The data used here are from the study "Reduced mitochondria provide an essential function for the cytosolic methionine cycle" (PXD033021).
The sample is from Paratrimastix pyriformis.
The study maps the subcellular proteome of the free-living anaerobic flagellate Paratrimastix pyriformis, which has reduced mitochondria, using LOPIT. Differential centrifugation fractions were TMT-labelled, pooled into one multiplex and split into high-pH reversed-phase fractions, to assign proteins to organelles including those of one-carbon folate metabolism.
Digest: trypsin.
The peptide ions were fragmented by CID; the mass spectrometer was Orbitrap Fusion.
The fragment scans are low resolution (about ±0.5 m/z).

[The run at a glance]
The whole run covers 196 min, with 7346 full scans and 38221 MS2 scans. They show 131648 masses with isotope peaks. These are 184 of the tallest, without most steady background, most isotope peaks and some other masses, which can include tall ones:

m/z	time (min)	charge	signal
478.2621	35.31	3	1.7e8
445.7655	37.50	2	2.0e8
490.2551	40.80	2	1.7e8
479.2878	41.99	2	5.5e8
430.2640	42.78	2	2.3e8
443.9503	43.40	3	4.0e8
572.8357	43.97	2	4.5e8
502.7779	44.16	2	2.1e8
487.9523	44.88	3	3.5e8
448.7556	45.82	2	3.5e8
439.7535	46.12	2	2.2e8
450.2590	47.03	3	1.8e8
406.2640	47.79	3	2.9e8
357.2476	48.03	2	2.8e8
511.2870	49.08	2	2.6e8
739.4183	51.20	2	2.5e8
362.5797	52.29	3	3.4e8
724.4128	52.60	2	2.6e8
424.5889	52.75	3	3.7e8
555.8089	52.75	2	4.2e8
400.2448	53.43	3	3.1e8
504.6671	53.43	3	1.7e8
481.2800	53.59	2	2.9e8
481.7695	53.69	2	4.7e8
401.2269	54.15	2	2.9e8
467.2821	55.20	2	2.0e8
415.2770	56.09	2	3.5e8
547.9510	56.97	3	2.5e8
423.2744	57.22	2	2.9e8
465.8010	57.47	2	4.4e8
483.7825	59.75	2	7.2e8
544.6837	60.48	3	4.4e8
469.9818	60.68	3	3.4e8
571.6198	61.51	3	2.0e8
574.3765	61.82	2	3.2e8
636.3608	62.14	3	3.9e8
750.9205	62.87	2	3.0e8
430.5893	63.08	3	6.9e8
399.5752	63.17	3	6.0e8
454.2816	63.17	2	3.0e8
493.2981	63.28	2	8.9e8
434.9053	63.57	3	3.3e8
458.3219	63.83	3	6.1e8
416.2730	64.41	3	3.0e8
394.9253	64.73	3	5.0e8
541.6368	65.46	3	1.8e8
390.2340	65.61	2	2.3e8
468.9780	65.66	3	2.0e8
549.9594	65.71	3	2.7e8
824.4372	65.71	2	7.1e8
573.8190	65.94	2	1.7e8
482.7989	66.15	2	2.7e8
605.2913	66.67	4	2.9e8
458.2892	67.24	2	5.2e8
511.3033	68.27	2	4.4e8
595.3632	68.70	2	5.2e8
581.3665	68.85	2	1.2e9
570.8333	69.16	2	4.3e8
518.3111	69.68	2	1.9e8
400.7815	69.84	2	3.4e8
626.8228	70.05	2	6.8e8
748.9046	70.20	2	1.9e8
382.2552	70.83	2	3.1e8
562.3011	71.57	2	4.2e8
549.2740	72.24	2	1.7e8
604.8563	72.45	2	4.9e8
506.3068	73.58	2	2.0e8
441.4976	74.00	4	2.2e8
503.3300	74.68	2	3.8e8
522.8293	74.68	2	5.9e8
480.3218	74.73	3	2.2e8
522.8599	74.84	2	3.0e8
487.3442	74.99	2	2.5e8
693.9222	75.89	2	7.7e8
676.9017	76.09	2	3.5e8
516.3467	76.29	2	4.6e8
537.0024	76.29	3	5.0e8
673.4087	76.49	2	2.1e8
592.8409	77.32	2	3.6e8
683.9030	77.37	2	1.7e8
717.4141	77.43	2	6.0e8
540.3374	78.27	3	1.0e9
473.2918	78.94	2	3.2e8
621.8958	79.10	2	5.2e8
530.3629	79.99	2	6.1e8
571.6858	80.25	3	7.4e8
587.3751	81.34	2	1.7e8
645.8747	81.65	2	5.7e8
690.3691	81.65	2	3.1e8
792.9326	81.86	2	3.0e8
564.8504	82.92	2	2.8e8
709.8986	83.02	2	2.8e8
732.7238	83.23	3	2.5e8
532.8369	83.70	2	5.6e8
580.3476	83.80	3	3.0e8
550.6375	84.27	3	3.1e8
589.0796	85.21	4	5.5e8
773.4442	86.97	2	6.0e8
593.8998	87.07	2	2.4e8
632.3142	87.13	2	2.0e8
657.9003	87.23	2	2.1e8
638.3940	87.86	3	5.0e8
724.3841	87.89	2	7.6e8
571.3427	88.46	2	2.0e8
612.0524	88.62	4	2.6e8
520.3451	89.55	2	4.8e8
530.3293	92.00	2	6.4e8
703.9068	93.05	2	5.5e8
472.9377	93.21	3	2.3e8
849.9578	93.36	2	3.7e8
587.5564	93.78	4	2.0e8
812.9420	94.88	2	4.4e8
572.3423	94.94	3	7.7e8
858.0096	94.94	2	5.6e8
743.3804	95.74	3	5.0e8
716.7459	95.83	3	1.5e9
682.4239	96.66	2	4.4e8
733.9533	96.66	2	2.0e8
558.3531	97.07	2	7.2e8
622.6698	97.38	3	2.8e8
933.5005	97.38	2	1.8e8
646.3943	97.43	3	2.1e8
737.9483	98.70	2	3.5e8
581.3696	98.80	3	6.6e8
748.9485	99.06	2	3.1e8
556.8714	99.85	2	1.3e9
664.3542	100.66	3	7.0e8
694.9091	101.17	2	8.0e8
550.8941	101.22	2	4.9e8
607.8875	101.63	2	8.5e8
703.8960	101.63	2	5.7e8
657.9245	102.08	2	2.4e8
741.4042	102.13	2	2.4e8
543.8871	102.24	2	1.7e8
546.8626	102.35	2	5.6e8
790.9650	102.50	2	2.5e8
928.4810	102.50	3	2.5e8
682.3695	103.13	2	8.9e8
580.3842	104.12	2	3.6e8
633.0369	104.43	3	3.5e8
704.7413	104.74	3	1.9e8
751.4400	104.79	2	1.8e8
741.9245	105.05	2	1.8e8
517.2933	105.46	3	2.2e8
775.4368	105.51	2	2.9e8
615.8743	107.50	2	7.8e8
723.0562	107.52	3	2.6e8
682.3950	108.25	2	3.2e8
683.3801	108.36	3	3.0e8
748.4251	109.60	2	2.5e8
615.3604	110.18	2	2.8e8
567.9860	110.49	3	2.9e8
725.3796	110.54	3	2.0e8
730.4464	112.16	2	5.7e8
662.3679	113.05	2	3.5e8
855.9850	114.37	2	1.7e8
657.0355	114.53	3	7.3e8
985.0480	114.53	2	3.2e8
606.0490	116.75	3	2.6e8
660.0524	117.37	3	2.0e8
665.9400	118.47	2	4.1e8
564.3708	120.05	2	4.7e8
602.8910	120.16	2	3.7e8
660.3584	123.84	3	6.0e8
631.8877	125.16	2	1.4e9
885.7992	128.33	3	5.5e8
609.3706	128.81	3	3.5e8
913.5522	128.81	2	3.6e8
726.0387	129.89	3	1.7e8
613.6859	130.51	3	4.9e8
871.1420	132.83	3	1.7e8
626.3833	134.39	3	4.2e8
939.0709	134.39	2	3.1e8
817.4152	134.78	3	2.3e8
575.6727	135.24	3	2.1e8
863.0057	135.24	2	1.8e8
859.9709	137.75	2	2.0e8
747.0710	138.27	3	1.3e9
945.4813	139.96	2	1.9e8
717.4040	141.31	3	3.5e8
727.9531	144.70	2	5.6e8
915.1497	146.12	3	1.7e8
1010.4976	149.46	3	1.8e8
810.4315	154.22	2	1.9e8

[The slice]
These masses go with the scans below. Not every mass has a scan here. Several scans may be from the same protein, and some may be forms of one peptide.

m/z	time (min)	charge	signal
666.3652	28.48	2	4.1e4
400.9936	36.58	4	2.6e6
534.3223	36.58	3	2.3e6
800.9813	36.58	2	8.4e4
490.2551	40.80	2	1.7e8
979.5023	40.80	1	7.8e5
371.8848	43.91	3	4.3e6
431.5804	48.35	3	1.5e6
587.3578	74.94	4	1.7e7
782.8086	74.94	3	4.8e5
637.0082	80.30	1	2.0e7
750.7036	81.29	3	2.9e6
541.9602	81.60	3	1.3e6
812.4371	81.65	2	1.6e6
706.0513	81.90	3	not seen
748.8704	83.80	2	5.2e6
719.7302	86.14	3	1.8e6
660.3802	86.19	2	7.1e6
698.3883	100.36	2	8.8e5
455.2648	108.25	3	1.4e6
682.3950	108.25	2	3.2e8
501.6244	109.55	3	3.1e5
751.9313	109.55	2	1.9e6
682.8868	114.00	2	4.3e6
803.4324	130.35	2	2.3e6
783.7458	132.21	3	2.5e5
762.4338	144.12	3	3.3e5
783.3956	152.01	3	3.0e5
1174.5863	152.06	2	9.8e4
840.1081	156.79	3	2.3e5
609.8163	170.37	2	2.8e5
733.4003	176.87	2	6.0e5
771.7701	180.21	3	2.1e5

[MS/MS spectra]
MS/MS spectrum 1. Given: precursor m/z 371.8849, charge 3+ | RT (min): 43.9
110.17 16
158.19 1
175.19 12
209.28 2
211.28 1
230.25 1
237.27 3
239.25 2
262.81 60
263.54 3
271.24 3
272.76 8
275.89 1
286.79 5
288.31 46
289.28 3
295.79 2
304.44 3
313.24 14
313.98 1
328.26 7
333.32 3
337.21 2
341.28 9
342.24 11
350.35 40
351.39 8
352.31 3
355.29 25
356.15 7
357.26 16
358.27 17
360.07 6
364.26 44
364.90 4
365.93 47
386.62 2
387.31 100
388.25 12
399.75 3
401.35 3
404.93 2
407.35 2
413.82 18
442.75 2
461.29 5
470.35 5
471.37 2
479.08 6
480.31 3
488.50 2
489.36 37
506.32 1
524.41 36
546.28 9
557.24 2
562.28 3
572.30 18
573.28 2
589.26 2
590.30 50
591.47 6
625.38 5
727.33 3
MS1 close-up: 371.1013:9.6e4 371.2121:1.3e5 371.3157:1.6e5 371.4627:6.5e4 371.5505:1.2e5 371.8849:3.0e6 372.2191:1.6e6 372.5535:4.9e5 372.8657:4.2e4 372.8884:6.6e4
Ranked matches:
* (tmt)-AGMTHVIR	99%
Labelled peaks: 387.31 y3, 262.81 y4^2, 590.30 b4, 365.93 p-18^3, 288.31 y2, 364.26 b5^2, 489.36 b3, 524.41 y4, 355.29 b5-18^2, 572.30 b4-18, 413.82 b6^2, 358.27 b2, 110.17 immonium H, 313.24 y5^2, 175.19 y1, 388.25 y3 13C, 341.28 b2-17, 591.47 b4 13C, 470.35 b7^2, 625.38 y5, 271.24 y2-17, 407.35 y7^2, 295.79 b4^2, 573.28 b4-18 13C

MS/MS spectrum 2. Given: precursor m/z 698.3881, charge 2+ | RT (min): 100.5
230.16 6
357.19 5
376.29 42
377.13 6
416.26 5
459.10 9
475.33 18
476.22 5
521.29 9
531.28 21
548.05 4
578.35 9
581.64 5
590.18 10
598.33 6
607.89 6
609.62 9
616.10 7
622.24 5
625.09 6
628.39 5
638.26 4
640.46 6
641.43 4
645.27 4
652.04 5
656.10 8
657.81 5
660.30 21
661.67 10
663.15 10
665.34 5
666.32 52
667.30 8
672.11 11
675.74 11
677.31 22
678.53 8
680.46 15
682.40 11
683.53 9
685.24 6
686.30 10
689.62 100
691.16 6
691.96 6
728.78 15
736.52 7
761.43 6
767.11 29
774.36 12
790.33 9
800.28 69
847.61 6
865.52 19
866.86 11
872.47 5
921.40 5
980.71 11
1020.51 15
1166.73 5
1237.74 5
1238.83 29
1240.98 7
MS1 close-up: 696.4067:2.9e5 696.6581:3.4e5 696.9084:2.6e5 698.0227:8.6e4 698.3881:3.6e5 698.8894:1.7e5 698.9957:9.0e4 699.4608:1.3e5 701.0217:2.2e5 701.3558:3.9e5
Ranked matches:
* (tmt)-WDENFVK(tmt)	99%
Labelled peaks: 689.62 p-18^2, 376.29 y1, 660.30 b3, 531.28 b2, 865.52 y5, 475.33 y2, 1020.51 b6, 774.36 b4, 980.71 y6, 736.52 y4, 377.13 y1 13C, 847.61 y5-18, 476.22 y2 13C, 416.26 b1, 921.40 b5

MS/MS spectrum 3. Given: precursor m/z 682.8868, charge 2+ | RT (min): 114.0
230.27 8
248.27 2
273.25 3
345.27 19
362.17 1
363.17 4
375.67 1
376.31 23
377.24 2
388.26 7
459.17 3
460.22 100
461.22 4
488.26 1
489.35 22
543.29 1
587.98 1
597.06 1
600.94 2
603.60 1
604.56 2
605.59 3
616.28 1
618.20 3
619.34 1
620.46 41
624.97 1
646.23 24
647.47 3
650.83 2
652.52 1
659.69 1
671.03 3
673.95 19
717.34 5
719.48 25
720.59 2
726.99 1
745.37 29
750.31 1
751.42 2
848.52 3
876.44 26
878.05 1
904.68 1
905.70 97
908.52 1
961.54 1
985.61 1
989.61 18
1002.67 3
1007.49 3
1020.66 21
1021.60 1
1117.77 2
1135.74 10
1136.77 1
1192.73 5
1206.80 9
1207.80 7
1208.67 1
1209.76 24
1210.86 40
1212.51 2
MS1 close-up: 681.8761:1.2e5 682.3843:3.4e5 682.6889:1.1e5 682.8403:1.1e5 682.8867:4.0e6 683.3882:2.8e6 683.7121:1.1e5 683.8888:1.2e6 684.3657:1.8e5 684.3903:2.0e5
Ranked matches:
* (tmt)-N(deam)DWVMLK(tmt)	99%
Labelled peaks: 460.22 b2, 905.70 y5, 620.46 y3, 745.37 b4, 876.44 b5, 719.48 y4, 646.23 b3, 376.31 y1, 489.35 y2, 1020.66 y6, 345.27 b1, 673.95 p-18^2, 989.61 b6, 717.34 a4, 461.22 b2 13C, 848.52 a5, 1002.67 y6-18, 618.20 a3, 377.24 y1 13C, 720.59 y4 13C, 1021.60 y6 13C

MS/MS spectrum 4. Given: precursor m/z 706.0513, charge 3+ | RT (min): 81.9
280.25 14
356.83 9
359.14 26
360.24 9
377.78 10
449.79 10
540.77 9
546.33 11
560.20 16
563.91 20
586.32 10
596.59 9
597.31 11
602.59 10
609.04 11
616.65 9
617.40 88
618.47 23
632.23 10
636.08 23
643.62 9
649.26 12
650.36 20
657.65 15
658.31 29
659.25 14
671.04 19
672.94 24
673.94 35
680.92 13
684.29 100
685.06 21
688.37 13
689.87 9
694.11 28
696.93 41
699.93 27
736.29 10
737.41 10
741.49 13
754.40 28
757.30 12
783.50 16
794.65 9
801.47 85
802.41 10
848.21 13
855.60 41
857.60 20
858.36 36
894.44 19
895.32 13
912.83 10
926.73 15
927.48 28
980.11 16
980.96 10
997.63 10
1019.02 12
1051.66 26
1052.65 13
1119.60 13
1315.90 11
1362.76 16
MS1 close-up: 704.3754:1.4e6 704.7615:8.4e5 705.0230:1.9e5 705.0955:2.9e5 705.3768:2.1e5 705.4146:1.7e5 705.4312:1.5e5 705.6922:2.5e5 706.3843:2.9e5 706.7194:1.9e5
Ranked matches:
* (tmt)-ATSGPSAPVTYTHPVVFR	99%
Labelled peaks: 617.40 y5, 801.47 b7, 855.60 y7, 858.36 y16^2, 658.31 y11^2, 694.11 y12^2, 754.40 y6, 672.94 b12-18^2, 618.47 y5 13C, 560.20 y9^2, 783.50 b7-18, 1362.76 b12, 741.49 b13-18^2, 1119.60 y9, 546.33 b4, 1315.90 y11, 737.41 y13^2 or y6-17, 802.41 b7 13C, 377.78 y6^2, 997.63 b9

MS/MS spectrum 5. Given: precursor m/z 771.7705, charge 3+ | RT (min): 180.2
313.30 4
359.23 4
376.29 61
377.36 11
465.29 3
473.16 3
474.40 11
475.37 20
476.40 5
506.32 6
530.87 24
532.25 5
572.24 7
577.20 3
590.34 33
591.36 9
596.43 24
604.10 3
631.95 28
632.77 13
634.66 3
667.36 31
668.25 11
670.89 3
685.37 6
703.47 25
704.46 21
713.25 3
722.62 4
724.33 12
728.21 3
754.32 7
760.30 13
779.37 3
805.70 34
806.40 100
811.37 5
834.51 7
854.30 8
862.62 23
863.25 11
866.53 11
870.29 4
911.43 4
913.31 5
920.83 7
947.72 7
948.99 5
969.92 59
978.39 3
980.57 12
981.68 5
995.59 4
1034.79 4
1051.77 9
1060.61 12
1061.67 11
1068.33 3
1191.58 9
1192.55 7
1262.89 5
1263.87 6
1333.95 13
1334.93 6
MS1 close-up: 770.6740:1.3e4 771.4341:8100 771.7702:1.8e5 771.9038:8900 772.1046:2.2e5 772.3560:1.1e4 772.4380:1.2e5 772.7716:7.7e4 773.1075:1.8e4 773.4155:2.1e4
Ranked matches:
* (tmt)-ETLFNLIMAANYLDVK(tmt)	99%
Labelled peaks: 806.40 b12^2, 376.29 y1, 969.92 b15^2, 590.34 y3, 667.36 b10^2, 631.95 b9^2, 703.47 y4, 596.43 b8^2, 530.87 b7^2, 862.62 b13^2, 475.37 y2, 724.33 b11^2, 1060.61 b7, 980.57 y6, 377.36 y1 13C, 866.53 y5, 474.40 b6^2, 1051.77 y7, 591.36 y3 13C, 1191.58 b8, 1192.55 b8 13C, 834.51 b5, 685.37 y4-18, 981.68 y6 13C, 476.40 y2 13C

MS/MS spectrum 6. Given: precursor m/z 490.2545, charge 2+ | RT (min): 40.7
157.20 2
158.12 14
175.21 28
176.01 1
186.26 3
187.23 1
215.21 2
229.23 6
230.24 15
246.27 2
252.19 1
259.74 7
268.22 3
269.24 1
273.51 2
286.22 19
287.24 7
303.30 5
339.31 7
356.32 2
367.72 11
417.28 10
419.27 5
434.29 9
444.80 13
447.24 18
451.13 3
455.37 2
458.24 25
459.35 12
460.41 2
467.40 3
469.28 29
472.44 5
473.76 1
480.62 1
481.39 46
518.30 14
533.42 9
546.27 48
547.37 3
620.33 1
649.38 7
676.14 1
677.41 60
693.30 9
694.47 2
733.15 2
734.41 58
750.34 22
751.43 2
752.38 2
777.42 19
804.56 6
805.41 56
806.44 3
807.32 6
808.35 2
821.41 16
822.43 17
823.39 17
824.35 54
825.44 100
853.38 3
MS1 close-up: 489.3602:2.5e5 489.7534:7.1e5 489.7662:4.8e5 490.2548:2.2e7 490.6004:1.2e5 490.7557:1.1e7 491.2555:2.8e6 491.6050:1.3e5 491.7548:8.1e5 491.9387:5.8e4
Ranked matches:
* (tmt)-GC(cam)VMGAR	99%
Labelled peaks: 677.41 b4, 734.41 b5, 805.41 b6, 546.27 b3, 481.39 p-18^2, 175.21 y1, 286.22 y3-17, 777.42 a6, 447.24 b2, 158.12 y1-17, 518.30 a3, 417.28 y4-17, 434.29 y4, 693.30 y6, 533.42 y5, 649.38 a4, 287.24 b1, 229.23 y2-17, 303.30 y3, 419.27 a2, 806.44 b6 13C, 547.37 b3 13C, 694.47 y6 13C

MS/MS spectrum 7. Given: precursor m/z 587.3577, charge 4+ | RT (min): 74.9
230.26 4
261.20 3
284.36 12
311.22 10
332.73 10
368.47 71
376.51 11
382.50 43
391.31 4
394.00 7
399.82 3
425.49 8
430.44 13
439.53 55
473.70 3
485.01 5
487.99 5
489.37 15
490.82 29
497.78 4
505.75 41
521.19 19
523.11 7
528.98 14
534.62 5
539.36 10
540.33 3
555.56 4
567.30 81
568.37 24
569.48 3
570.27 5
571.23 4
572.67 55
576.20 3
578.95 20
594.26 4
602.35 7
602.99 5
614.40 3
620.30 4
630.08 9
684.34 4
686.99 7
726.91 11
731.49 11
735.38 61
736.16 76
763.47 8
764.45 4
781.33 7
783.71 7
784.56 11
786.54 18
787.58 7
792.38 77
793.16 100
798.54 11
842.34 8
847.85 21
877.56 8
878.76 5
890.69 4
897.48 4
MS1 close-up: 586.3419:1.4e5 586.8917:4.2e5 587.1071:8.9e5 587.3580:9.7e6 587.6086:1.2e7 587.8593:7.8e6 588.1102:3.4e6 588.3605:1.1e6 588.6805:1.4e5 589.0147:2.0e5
Ranked matches:
* (tmt)-SLHPVNPNDK(tmt)PTVIK(tmt)	99%
Labelled peaks: 567.30 b3, 792.38 y10^2, 735.38 y9^2, 572.67 y6^2, 439.53 b6^2, 382.50 b5^2, 490.82 y9^3, 568.37 b3 13C, 521.19 b10^3, 786.54 y5, 489.37 y2, 528.98 y10^3, 430.44 b2, 284.36 b3^2, 376.51 y1, 332.73 b4^2, 539.36 a3, 630.08 y7^2, 842.34 y11^2, 877.56 b6, 763.47 b5, 787.58 y5 13C, 602.35 b9^2, 686.99 y8^2, 487.99 b7^2, 764.45 b5 13C, 890.69 y12^2

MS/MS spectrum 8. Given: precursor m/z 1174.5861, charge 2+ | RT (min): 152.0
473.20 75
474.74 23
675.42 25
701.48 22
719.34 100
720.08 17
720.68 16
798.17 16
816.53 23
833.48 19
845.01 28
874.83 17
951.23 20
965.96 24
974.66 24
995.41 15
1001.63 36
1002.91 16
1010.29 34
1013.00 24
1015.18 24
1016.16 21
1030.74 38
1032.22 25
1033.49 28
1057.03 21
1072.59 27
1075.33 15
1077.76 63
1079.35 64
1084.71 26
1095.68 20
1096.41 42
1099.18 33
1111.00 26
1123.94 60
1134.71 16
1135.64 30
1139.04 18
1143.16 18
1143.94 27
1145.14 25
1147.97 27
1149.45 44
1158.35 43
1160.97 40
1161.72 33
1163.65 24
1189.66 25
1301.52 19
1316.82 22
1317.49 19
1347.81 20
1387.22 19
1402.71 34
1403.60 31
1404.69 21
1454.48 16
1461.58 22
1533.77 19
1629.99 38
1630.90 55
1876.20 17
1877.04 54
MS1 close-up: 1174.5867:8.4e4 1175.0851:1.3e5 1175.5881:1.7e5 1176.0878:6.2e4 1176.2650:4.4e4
Ranked matches:
* (tmt)-SWTDNLSGAWWQVDLGAGR	99%
Labelled peaks: 719.34 b4, 473.20 y5, 1629.99 y15, 1001.63 y9, 1402.71 y13, 1403.60 y13 13C, 1033.49 b7, 1072.59 b8-18, 816.53 b5-17, 701.48 b4-18, 1347.81 b10, 833.48 b5, 1533.77 b11

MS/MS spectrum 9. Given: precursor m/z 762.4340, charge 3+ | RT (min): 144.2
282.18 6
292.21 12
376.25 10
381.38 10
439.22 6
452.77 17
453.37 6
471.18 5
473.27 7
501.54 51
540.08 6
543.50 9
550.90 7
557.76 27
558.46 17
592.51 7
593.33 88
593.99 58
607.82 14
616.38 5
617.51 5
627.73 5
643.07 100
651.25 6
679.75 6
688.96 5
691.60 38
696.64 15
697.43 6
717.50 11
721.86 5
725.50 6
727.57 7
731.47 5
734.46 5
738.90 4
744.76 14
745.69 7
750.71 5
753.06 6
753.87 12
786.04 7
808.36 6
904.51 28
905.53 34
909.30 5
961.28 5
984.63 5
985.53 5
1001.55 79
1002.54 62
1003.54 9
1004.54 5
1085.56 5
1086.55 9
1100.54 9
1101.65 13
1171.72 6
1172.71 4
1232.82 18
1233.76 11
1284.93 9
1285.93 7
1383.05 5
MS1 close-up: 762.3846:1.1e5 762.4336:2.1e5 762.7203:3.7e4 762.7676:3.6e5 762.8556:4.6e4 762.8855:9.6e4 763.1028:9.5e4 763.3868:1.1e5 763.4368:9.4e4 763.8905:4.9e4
Ranked matches:
* (tmt)-GLAPPPAAPLAVPPVFAEADR	90%
Labelled peaks: 643.07 b12^2 or y12^2, 593.33 b11^2, 1001.55 b9 or y9, 501.54 y9^2 or b9^2, 691.60 b13^2 or y13^2, 904.51 b8 or y8, 557.76 b10^2, 452.77 y8^2 or b8^2, 753.87 y15-17^2 or y15-18^2, 1100.54 y10, 473.27 y4-17, 550.90 y10^2, 1171.72 y11, 471.18 b3, 734.46 a6, 1172.71 y11 13C

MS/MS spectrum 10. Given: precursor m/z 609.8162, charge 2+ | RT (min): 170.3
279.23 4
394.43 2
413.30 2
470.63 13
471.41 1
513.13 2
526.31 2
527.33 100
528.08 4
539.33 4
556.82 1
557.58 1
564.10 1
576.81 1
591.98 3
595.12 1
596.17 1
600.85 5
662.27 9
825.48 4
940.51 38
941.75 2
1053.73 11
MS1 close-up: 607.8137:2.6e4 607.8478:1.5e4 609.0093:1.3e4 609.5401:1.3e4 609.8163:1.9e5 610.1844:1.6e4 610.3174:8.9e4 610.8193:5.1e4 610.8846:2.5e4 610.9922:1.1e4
Ranked matches:
* (tmt)-VDFAYDLF	99%
Labelled peaks: 940.51 b6, 1053.73 b7, 662.27 b4, 600.85 p-18^2, 825.48 b5, 279.23 y2, 539.33 y4-18

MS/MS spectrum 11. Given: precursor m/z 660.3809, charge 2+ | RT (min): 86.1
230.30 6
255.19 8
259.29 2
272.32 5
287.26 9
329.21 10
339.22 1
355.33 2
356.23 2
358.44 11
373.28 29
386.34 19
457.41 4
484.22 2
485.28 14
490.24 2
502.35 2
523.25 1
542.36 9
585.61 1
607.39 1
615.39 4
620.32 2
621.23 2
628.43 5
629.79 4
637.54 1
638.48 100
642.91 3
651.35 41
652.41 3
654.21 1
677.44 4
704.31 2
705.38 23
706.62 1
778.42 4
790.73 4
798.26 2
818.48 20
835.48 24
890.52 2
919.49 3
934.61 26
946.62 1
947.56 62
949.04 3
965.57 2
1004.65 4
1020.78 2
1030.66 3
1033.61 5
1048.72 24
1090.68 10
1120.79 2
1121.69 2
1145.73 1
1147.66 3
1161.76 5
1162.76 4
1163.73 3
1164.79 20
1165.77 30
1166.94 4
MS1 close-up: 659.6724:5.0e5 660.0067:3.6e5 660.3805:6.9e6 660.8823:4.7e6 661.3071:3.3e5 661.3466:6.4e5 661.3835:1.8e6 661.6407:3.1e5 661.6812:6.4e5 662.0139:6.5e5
Ranked matches:
* (tmt)-GVVGYIETPR	99%
Labelled peaks: 947.56 b7, 651.35 p-18^2, 373.28 y3, 934.61 y8, 1048.72 b8, 835.48 y7, 705.38 b5, 818.48 b6 or y7-17, 386.34 b2, 485.28 b3 or y4-17, 358.44 a2, 287.26 b1, 542.36 b4, 255.19 y2-17, 272.32 y2, 1033.61 y9, 615.39 y5, 677.44 a5, 778.42 y6, 457.41 a3, 1030.66 b8-18, 502.35 y4, 259.29 a1, 355.33 y3-18, 1145.73 b9

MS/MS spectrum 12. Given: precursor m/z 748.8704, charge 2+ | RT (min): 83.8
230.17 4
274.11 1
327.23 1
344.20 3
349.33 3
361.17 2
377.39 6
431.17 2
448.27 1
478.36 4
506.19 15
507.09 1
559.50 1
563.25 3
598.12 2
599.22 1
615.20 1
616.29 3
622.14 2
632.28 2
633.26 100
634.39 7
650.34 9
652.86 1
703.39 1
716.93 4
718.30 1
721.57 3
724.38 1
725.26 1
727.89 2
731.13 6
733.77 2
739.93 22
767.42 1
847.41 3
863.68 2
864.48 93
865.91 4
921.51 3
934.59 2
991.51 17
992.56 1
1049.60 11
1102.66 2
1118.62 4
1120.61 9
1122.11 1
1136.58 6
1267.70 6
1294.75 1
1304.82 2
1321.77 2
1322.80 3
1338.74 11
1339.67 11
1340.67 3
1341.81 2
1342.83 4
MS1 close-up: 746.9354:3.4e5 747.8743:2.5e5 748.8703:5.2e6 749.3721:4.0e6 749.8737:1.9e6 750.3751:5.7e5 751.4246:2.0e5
Ranked matches:
* (tmt)-FEGSVDGQSWR	99%
Labelled peaks: 633.26 y5, 864.48 b6, 739.93 p-18^2, 991.51 y9, 506.19 b2, 1049.60 b8, 650.34 b4, 1120.61 y10, 634.39 y5 13C, 377.39 b1, 1136.58 b9, 478.36 a2, 1118.62 b9-18, 1322.80 b10, 847.41 y7, 349.33 a1, 563.25 b3, 344.20 y2-17, 616.29 y5-17, 921.51 b7, 1102.66 y10-18, 431.17 y3-17, 448.27 y3, 507.09 b2 13C, 992.56 y9 13C

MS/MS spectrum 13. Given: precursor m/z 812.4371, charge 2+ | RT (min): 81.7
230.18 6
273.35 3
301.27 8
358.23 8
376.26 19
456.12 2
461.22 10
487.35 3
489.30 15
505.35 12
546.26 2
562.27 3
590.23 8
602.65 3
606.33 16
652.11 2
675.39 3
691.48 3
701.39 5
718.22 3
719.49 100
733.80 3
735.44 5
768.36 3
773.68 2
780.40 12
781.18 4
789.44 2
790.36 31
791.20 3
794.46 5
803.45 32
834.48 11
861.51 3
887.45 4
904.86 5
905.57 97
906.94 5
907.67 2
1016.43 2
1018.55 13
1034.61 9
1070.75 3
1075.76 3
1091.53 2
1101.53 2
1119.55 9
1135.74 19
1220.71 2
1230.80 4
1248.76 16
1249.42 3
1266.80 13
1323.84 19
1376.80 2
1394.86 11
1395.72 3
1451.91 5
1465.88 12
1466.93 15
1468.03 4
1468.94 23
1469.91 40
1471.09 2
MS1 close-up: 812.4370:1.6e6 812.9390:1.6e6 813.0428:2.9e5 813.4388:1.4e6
Ranked matches:
* (tmt)-AGMTEADLTEK(tmt)	99%
Labelled peaks: 719.49 y4, 905.57 y6, 803.45 p-18^2, 790.36 b6, 376.26 y1, 1323.84 y10, 1135.74 y8, 606.33 y3, 1248.76 b10 or y9-18, 489.30 b3, 1266.80 y9, 1018.55 b8, 505.35 y2, 834.48 y5, 461.22 a3, 1034.61 y7, 1119.55 b9, 301.27 b1, 358.23 b2, 590.23 b4, 562.27 a4, 691.48 a5, 273.35 a1, 487.35 y2-18, 791.20 b6 13C, 1101.53 b9-18, 1091.53 a9, 1220.71 a10

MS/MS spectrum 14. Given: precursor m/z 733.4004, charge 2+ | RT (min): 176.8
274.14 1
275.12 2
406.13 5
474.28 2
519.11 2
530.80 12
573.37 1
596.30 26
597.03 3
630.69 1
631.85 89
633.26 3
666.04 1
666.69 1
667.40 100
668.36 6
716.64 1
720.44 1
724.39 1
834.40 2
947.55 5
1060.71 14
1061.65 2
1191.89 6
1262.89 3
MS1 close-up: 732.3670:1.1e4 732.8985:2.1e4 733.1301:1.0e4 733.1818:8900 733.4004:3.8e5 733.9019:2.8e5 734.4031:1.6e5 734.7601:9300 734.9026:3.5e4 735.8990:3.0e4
Compared with scan 5, this peptide measures about 847.50 Da lighter. Recurring here: scan 5's b5, b7 and b8.
Ranked matches:
* (tmt)-ETLFNLIMAAN	99%
Labelled peaks: 1060.71 b7, 1191.89 b8, 406.13 y4, 947.55 b6, 1262.89 b9, 1061.65 b7 13C, 275.12 y3, 834.40 b5, 720.44 b4, 573.37 b3

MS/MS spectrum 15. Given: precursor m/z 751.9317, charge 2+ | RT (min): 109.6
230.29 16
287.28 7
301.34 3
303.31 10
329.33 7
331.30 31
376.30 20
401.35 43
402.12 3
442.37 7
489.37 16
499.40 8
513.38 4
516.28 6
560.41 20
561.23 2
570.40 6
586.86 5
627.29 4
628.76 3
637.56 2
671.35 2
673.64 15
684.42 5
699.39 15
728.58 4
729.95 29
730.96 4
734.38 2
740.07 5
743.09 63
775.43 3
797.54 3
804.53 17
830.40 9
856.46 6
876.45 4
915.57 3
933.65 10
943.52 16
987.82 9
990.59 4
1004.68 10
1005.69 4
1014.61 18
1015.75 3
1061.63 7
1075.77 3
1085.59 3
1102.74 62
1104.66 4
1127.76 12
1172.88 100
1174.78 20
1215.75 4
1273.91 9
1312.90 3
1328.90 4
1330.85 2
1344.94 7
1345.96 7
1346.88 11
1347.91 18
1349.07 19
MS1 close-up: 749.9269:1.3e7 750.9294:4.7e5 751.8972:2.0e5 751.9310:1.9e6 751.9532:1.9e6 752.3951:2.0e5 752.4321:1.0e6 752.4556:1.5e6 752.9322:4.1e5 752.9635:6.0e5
Ranked matches:
* (tmt)-VLANTQMN(deam)LLR	99%
Labelled peaks: 743.09 p-18^2, 1102.74 b8, 401.35 y3, 1174.78 y10, 987.82 b7, 499.40 y4-17, 442.37 b2, 1061.63 y9, 329.33 b1, 856.46 b6, 516.28 y4, 1215.75 b9, 1328.90 b10, 513.38 b3, 990.59 y8, 728.58 b5, 876.45 y7, 775.43 y6, 1085.59 b8-17, 301.34 a1

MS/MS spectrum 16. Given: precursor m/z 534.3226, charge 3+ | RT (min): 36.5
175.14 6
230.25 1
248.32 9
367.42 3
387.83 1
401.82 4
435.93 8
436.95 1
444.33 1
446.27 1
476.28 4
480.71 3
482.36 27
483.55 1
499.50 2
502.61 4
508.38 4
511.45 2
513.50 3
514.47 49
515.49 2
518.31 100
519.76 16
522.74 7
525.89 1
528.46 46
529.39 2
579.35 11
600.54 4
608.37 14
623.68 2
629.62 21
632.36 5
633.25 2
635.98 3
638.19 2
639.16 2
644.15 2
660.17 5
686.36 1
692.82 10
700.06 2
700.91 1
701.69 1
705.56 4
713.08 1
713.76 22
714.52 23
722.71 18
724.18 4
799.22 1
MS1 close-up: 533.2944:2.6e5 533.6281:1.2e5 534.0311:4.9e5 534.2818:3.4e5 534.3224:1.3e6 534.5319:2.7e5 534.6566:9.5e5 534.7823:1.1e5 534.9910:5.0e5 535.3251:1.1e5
Ranked matches:
* (tmt)-NK(tmt)TPEEIRR	99%
Labelled peaks: 514.47 b5^2, 528.46 p-18^3, 713.76 b8^2, 629.62 y8^2, 579.35 b6^2, 175.14 y1, 401.82 b3^2, 635.98 b7^2

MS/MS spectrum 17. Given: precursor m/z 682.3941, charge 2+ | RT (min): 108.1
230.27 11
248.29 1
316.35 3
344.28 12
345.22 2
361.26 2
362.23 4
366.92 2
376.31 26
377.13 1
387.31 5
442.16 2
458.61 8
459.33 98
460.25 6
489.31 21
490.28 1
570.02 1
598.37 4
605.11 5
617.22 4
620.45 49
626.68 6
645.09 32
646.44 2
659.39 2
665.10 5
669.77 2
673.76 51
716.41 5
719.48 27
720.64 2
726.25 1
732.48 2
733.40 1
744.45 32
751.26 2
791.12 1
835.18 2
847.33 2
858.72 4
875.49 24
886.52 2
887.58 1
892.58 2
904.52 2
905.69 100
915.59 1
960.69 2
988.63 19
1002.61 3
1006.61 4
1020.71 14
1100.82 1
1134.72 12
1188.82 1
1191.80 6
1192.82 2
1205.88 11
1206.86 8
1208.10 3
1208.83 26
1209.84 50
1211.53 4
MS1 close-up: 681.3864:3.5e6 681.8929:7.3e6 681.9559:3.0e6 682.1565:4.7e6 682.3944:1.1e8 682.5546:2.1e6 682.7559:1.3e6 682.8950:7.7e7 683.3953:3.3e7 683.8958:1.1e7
Compared with scan 3, this peptide measures about 0.99 Da lighter. Recurring here: that scan's y1, y2, y3, y4, y5 and y6.
Ranked matches:
* (tmt)-NDWVMLK(tmt)	99%
Labelled peaks: 905.69 y5, 459.33 b2, 673.76 p-18^2, 620.45 y3, 744.45 b4, 719.48 y4, 376.31 y1, 875.49 b5, 489.31 y2, 988.63 b6, 1020.71 y6, 344.28 b1, 460.25 b2 13C, 716.41 a4, 1002.61 y6-18, 316.35 a1, 442.16 b2-17, 720.64 y4 13C, 377.13 y1 13C, 490.28 y2 13C

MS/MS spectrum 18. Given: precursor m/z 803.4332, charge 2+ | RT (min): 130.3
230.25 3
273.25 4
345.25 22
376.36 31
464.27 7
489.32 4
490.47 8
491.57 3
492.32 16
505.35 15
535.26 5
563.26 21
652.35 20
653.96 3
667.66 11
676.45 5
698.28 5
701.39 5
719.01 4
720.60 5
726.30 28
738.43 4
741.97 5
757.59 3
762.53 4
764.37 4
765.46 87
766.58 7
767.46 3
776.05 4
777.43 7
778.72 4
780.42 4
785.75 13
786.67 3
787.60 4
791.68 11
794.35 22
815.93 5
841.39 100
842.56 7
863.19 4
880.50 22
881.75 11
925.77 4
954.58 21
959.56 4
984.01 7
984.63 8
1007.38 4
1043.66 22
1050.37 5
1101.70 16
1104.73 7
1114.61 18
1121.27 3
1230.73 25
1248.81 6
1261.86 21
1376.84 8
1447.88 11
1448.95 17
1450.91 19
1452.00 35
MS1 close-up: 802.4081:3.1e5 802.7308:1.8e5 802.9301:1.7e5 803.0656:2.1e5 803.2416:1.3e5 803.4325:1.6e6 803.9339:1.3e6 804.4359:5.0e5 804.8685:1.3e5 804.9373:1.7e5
Ranked matches:
* (tmt)-DFAYDLFEK(tmt)	99%
Labelled peaks: 841.39 b5, 765.46 y4, 376.36 y1, 726.30 b4, 1230.73 b8, 794.35 p-18^2, 1043.66 y6, 345.25 b1, 880.50 y5, 954.58 b6, 563.26 b3, 1261.86 y8, 652.35 y3, 1114.61 y7, 1101.70 b7, 492.32 b2, 505.35 y2, 842.56 b5 13C, 766.58 y4 13C, 464.27 a2, 535.26 a3

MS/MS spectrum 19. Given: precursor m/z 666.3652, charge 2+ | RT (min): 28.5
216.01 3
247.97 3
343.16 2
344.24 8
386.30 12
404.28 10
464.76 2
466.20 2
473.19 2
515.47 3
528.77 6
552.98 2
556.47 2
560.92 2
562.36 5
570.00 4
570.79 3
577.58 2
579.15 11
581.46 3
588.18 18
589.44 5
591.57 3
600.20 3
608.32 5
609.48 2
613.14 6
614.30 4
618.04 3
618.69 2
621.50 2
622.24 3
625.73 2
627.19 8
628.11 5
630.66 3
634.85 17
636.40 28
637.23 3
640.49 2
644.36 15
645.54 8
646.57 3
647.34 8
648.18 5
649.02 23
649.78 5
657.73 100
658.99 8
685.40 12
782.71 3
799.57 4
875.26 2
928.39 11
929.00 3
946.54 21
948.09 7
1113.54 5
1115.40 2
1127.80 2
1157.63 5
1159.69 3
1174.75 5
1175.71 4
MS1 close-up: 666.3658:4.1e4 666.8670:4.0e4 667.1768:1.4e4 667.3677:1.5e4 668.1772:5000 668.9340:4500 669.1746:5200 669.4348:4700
Ranked matches:
* (tmt)-RGLENEQTR	75%
Labelled peaks: 657.73 p-18^2, 946.54 y8, 685.40 b4, 386.30 b1, 928.39 b6 or y8-18, 404.28 y3, 647.34 y5, 1157.63 b8, 799.57 b5, 556.47 b3

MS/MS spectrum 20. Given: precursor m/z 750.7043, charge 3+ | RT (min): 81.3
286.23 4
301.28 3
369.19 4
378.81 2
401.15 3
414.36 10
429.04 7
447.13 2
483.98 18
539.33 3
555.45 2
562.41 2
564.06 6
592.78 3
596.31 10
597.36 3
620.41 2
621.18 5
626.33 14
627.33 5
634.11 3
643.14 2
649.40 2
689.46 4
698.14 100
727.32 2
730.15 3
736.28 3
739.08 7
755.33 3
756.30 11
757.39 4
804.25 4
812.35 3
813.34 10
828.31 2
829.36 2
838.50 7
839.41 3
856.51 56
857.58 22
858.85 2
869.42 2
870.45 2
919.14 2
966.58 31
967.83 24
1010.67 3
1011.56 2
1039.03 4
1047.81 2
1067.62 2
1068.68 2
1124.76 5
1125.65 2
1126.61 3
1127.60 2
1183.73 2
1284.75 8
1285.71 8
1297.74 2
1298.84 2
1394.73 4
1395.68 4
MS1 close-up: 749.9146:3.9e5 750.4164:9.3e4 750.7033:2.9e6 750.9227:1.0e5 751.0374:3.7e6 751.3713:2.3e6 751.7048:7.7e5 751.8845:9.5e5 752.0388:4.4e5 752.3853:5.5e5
Ranked matches:
* (tmt)-ALPDETPGGGC(cam)PIC(cam)GGLGHR	99%
Labelled peaks: 698.14 y14^2, 856.51 b6 or b15^2, 966.58 y9, 483.98 y9^2, 626.33 b4, 756.30 y7, 813.34 y16^2, 414.36 b2, 596.31 y6, 1284.75 b11, 1285.71 b11 13C, 838.50 b6-18, 564.06 y10^2, 627.33 b4 13C, 1124.76 b10, 369.19 y3, 757.39 y7 13C, 1395.68 y14 13C, 1394.73 y14, 755.33 b5, 839.41 b6-18 13C, 597.36 y6 13C, 1126.61 y10, 1010.67 b8, 301.28 b1, 539.33 y5, 919.14 y18^2, 869.42 y8, 1067.62 b9, 649.40 y13^2, 1125.65 b10 13C, 1127.60 y10 13C, 1297.74 y13, 1183.73 y11, 1011.56 b8 13C

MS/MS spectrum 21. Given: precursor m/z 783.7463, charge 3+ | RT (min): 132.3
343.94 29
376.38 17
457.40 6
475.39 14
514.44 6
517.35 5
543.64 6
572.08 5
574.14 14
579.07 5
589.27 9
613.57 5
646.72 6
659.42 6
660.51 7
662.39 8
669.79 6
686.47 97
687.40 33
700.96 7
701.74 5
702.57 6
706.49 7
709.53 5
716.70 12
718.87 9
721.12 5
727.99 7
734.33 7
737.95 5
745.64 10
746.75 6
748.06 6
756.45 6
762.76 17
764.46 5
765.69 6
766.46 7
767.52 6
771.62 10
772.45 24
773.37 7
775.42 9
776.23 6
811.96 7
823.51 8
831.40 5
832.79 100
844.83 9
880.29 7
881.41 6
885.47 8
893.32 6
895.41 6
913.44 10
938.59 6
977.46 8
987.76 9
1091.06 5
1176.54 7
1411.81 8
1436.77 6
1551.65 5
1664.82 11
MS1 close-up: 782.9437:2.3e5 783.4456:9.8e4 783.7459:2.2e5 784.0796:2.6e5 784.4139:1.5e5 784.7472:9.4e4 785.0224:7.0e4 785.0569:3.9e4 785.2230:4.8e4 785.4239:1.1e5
Ranked matches:
* TMLEVSEEQEFINLPNVK(tmt)	90%
Labelled peaks: 832.79 b14^2, 686.47 y4, 687.40 y4 13C, 343.94 y4^2, 772.45 b7-18, 376.38 y1, 475.39 y2, 574.14 b5, 913.44 y6, 771.62 y11-18^2, 987.76 b17^2, 718.87 b12^2, 844.83 y12^2, 662.39 b11^2, 823.51 b14-18^2, 1176.54 b10, 773.37 b7-18 13C, 1436.77 b12

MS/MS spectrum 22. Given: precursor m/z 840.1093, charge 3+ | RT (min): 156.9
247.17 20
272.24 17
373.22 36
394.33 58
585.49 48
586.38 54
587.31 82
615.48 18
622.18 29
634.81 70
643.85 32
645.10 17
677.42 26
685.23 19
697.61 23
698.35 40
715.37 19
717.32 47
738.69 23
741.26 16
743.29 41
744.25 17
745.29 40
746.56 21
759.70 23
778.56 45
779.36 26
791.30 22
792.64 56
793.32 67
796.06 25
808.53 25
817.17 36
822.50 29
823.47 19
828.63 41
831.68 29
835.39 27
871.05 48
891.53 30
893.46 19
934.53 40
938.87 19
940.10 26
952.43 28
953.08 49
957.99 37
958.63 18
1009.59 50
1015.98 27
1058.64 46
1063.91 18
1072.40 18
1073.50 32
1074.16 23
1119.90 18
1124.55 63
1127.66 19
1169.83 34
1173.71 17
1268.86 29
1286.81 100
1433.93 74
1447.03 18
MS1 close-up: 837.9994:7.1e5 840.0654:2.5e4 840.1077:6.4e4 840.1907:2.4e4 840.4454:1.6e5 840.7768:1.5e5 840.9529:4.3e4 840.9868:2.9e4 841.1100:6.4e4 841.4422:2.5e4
Relative to scan 11, this peptide measures about 1198.56 Da heavier. Shared peaks include that scan's y2, y3, y5, y6, y7 and y8.
Ranked matches:
* (tmt)-ILEC(cam)PPMVVC(cam)GVVGYIETPR	99%
Labelled peaks: 793.32 b12^2, 1124.55 b18^2, 871.05 b14^2, 585.49 b3, 778.56 y6, 743.29 b11^2, 745.29 b4, 934.53 y8, 373.22 y3, 1169.83 b8, 1073.50 b17^2, 1268.86 b9, 952.43 b15^2, 835.39 y7, 779.36 y6 13C, 715.37 b10^2, 958.63 y17-18^2, 615.48 y5, 272.24 y2

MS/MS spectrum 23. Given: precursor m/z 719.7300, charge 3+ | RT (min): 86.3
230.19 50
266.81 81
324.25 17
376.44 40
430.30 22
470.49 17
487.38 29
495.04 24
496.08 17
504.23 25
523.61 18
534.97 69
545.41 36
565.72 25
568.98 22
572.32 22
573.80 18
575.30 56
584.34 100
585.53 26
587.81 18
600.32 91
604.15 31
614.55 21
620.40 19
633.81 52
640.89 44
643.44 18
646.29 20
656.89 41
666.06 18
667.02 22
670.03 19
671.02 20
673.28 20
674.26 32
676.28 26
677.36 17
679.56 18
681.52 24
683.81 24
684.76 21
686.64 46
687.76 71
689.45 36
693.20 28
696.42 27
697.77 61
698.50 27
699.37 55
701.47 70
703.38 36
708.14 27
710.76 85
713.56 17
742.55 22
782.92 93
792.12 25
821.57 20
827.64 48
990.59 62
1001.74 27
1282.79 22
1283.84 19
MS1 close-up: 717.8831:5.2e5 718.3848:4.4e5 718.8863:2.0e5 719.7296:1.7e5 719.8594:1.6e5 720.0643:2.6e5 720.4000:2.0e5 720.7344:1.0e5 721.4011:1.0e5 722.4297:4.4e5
Ranked matches:
* (tmt)-SHIMEIQVN(deam)GGSVAQK(tmt)	85%
Labelled peaks: 584.34 b8^2, 534.97 b7^2, 990.59 y8, 575.30 y3, 827.64 b14^2 or b5, 376.44 y1, 545.41 y9^2, 674.26 y4, 698.50 b4, 504.23 y2, 792.12 b13^2, 742.55 b12^2, 1282.79 b9, 614.55 y15^3, 1283.84 b9 13C, 666.06 y11^2

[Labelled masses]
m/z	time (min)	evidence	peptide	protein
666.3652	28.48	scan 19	(tmt)-RGLENEQTR (uncertain)	Protein kinase domain-containing protein (A0ABQ8USM6), if the peptide is right
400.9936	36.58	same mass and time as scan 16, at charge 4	(tmt)-NK(tmt)TPEEIRR	WSKP1 protein (A0ABQ8UGE2)
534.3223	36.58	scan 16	(tmt)-NK(tmt)TPEEIRR	WSKP1 protein (A0ABQ8UGE2)
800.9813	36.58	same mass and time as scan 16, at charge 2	(tmt)-NK(tmt)TPEEIRR	WSKP1 protein (A0ABQ8UGE2)
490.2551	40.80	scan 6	(tmt)-GC(cam)VMGAR	60S ribosomal protein L3 (A0ABQ8UBZ4)
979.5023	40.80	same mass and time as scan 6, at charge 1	(tmt)-GC(cam)VMGAR	60S ribosomal protein L3 (A0ABQ8UBZ4)
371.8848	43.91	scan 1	(tmt)-AGMTHVIR	60S ribosomal protein L3 (A0ABQ8UBZ4)
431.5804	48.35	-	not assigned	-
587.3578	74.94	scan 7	(tmt)-SLHPVNPNDK(tmt)PTVIK(tmt)	60S ribosomal protein L3 (A0ABQ8UBZ4)
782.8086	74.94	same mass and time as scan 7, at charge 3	(tmt)-SLHPVNPNDK(tmt)PTVIK(tmt)	60S ribosomal protein L3 (A0ABQ8UBZ4)
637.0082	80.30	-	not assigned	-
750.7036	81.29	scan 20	(tmt)-ALPDETPGGGC(cam)PIC(cam)GGLGHR	RNA helicase (A0ABQ8UW72)
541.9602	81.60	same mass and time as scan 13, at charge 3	(tmt)-AGMTEADLTEK(tmt)	60S ribosomal protein L3 (A0ABQ8UBZ4)
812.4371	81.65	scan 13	(tmt)-AGMTEADLTEK(tmt)	60S ribosomal protein L3 (A0ABQ8UBZ4)
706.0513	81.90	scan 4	(tmt)-ATSGPSAPVTYTHPVVFR	E3 ubiquitin-protein ligase HECTD1 (A0ABQ8UFU3)
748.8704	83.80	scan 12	(tmt)-FEGSVDGQSWR	E3 ubiquitin-protein ligase HECTD1 (A0ABQ8UFU3)
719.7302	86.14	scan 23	(tmt)-SHIMEIQVN(deam)GGSVAQK(tmt)	60S ribosomal protein L3 (A0ABQ8UBZ4)
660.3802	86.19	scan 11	(tmt)-GVVGYIETPR	60S ribosomal protein L3 (A0ABQ8UBZ4)
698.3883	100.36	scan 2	(tmt)-WDENFVK(tmt)	WSKP1 protein (A0ABQ8UGE2)
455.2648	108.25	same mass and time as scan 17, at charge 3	(tmt)-NDWVMLK(tmt)	60S ribosomal protein L3 (A0ABQ8UBZ4)
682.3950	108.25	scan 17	(tmt)-NDWVMLK(tmt)	60S ribosomal protein L3 (A0ABQ8UBZ4)
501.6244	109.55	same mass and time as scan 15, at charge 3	(tmt)-VLANTQMN(deam)LLR	60S ribosomal protein L3 (A0ABQ8UBZ4)
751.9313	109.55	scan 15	(tmt)-VLANTQMN(deam)LLR	60S ribosomal protein L3 (A0ABQ8UBZ4)
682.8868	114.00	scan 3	(tmt)-N(deam)DWVMLK(tmt)	60S ribosomal protein L3 (A0ABQ8UBZ4)
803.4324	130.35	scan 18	(tmt)-DFAYDLFEK(tmt)	60S ribosomal protein L3 (A0ABQ8UBZ4)
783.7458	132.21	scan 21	TMLEVSEEQEFINLPNVK(tmt)	WSKP1 protein (A0ABQ8UGE2)
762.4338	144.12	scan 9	(tmt)-GLAPPPAAPLAVPPVFAEADR	Protein kinase domain-containing protein (A0ABQ8USM6)
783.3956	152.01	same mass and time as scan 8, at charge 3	(tmt)-SWTDNLSGAWWQVDLGAGR	E3 ubiquitin-protein ligase HECTD1 (A0ABQ8UFU3)
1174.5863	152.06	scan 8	(tmt)-SWTDNLSGAWWQVDLGAGR	E3 ubiquitin-protein ligase HECTD1 (A0ABQ8UFU3)
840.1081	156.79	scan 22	(tmt)-ILEC(cam)PPMVVC(cam)GVVGYIETPR	60S ribosomal protein L3 (A0ABQ8UBZ4)
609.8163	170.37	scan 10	(tmt)-VDFAYDLF	60S ribosomal protein L3 (A0ABQ8UBZ4)
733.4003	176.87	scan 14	(tmt)-ETLFNLIMAAN	WSKP1 protein (A0ABQ8UGE2)
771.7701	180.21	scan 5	(tmt)-ETLFNLIMAANYLDVK(tmt)	WSKP1 protein (A0ABQ8UGE2)

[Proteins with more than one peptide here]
- Scans 1, 3, 6, 7, 10, 11, 13, 15, 17, 18, 22 and 23: 11 peptides of 60S ribosomal protein L3 (PAPYR_9099, A0ABQ8UBZ4). These scans cover residues 51-58, 76-95, 155-165, 171-196, 289-299, 315-328 and 337-351 of its 390 residues.
- Scans 2, 5, 14, 16 and 21: 5 peptides of WSKP1 protein (PAPYR_6007, A0ABQ8UGE2). These scans cover residues 44-61, 93-99, 103-118 and 134-142 of its 167 residues.
- Scans 4, 8 and 12: 3 peptides of E3 ubiquitin-protein ligase HECTD1 (PAPYR_7289, A0ABQ8UFU3). These scans cover residues 501-518, 573-591 and 620-630 of its 698 residues.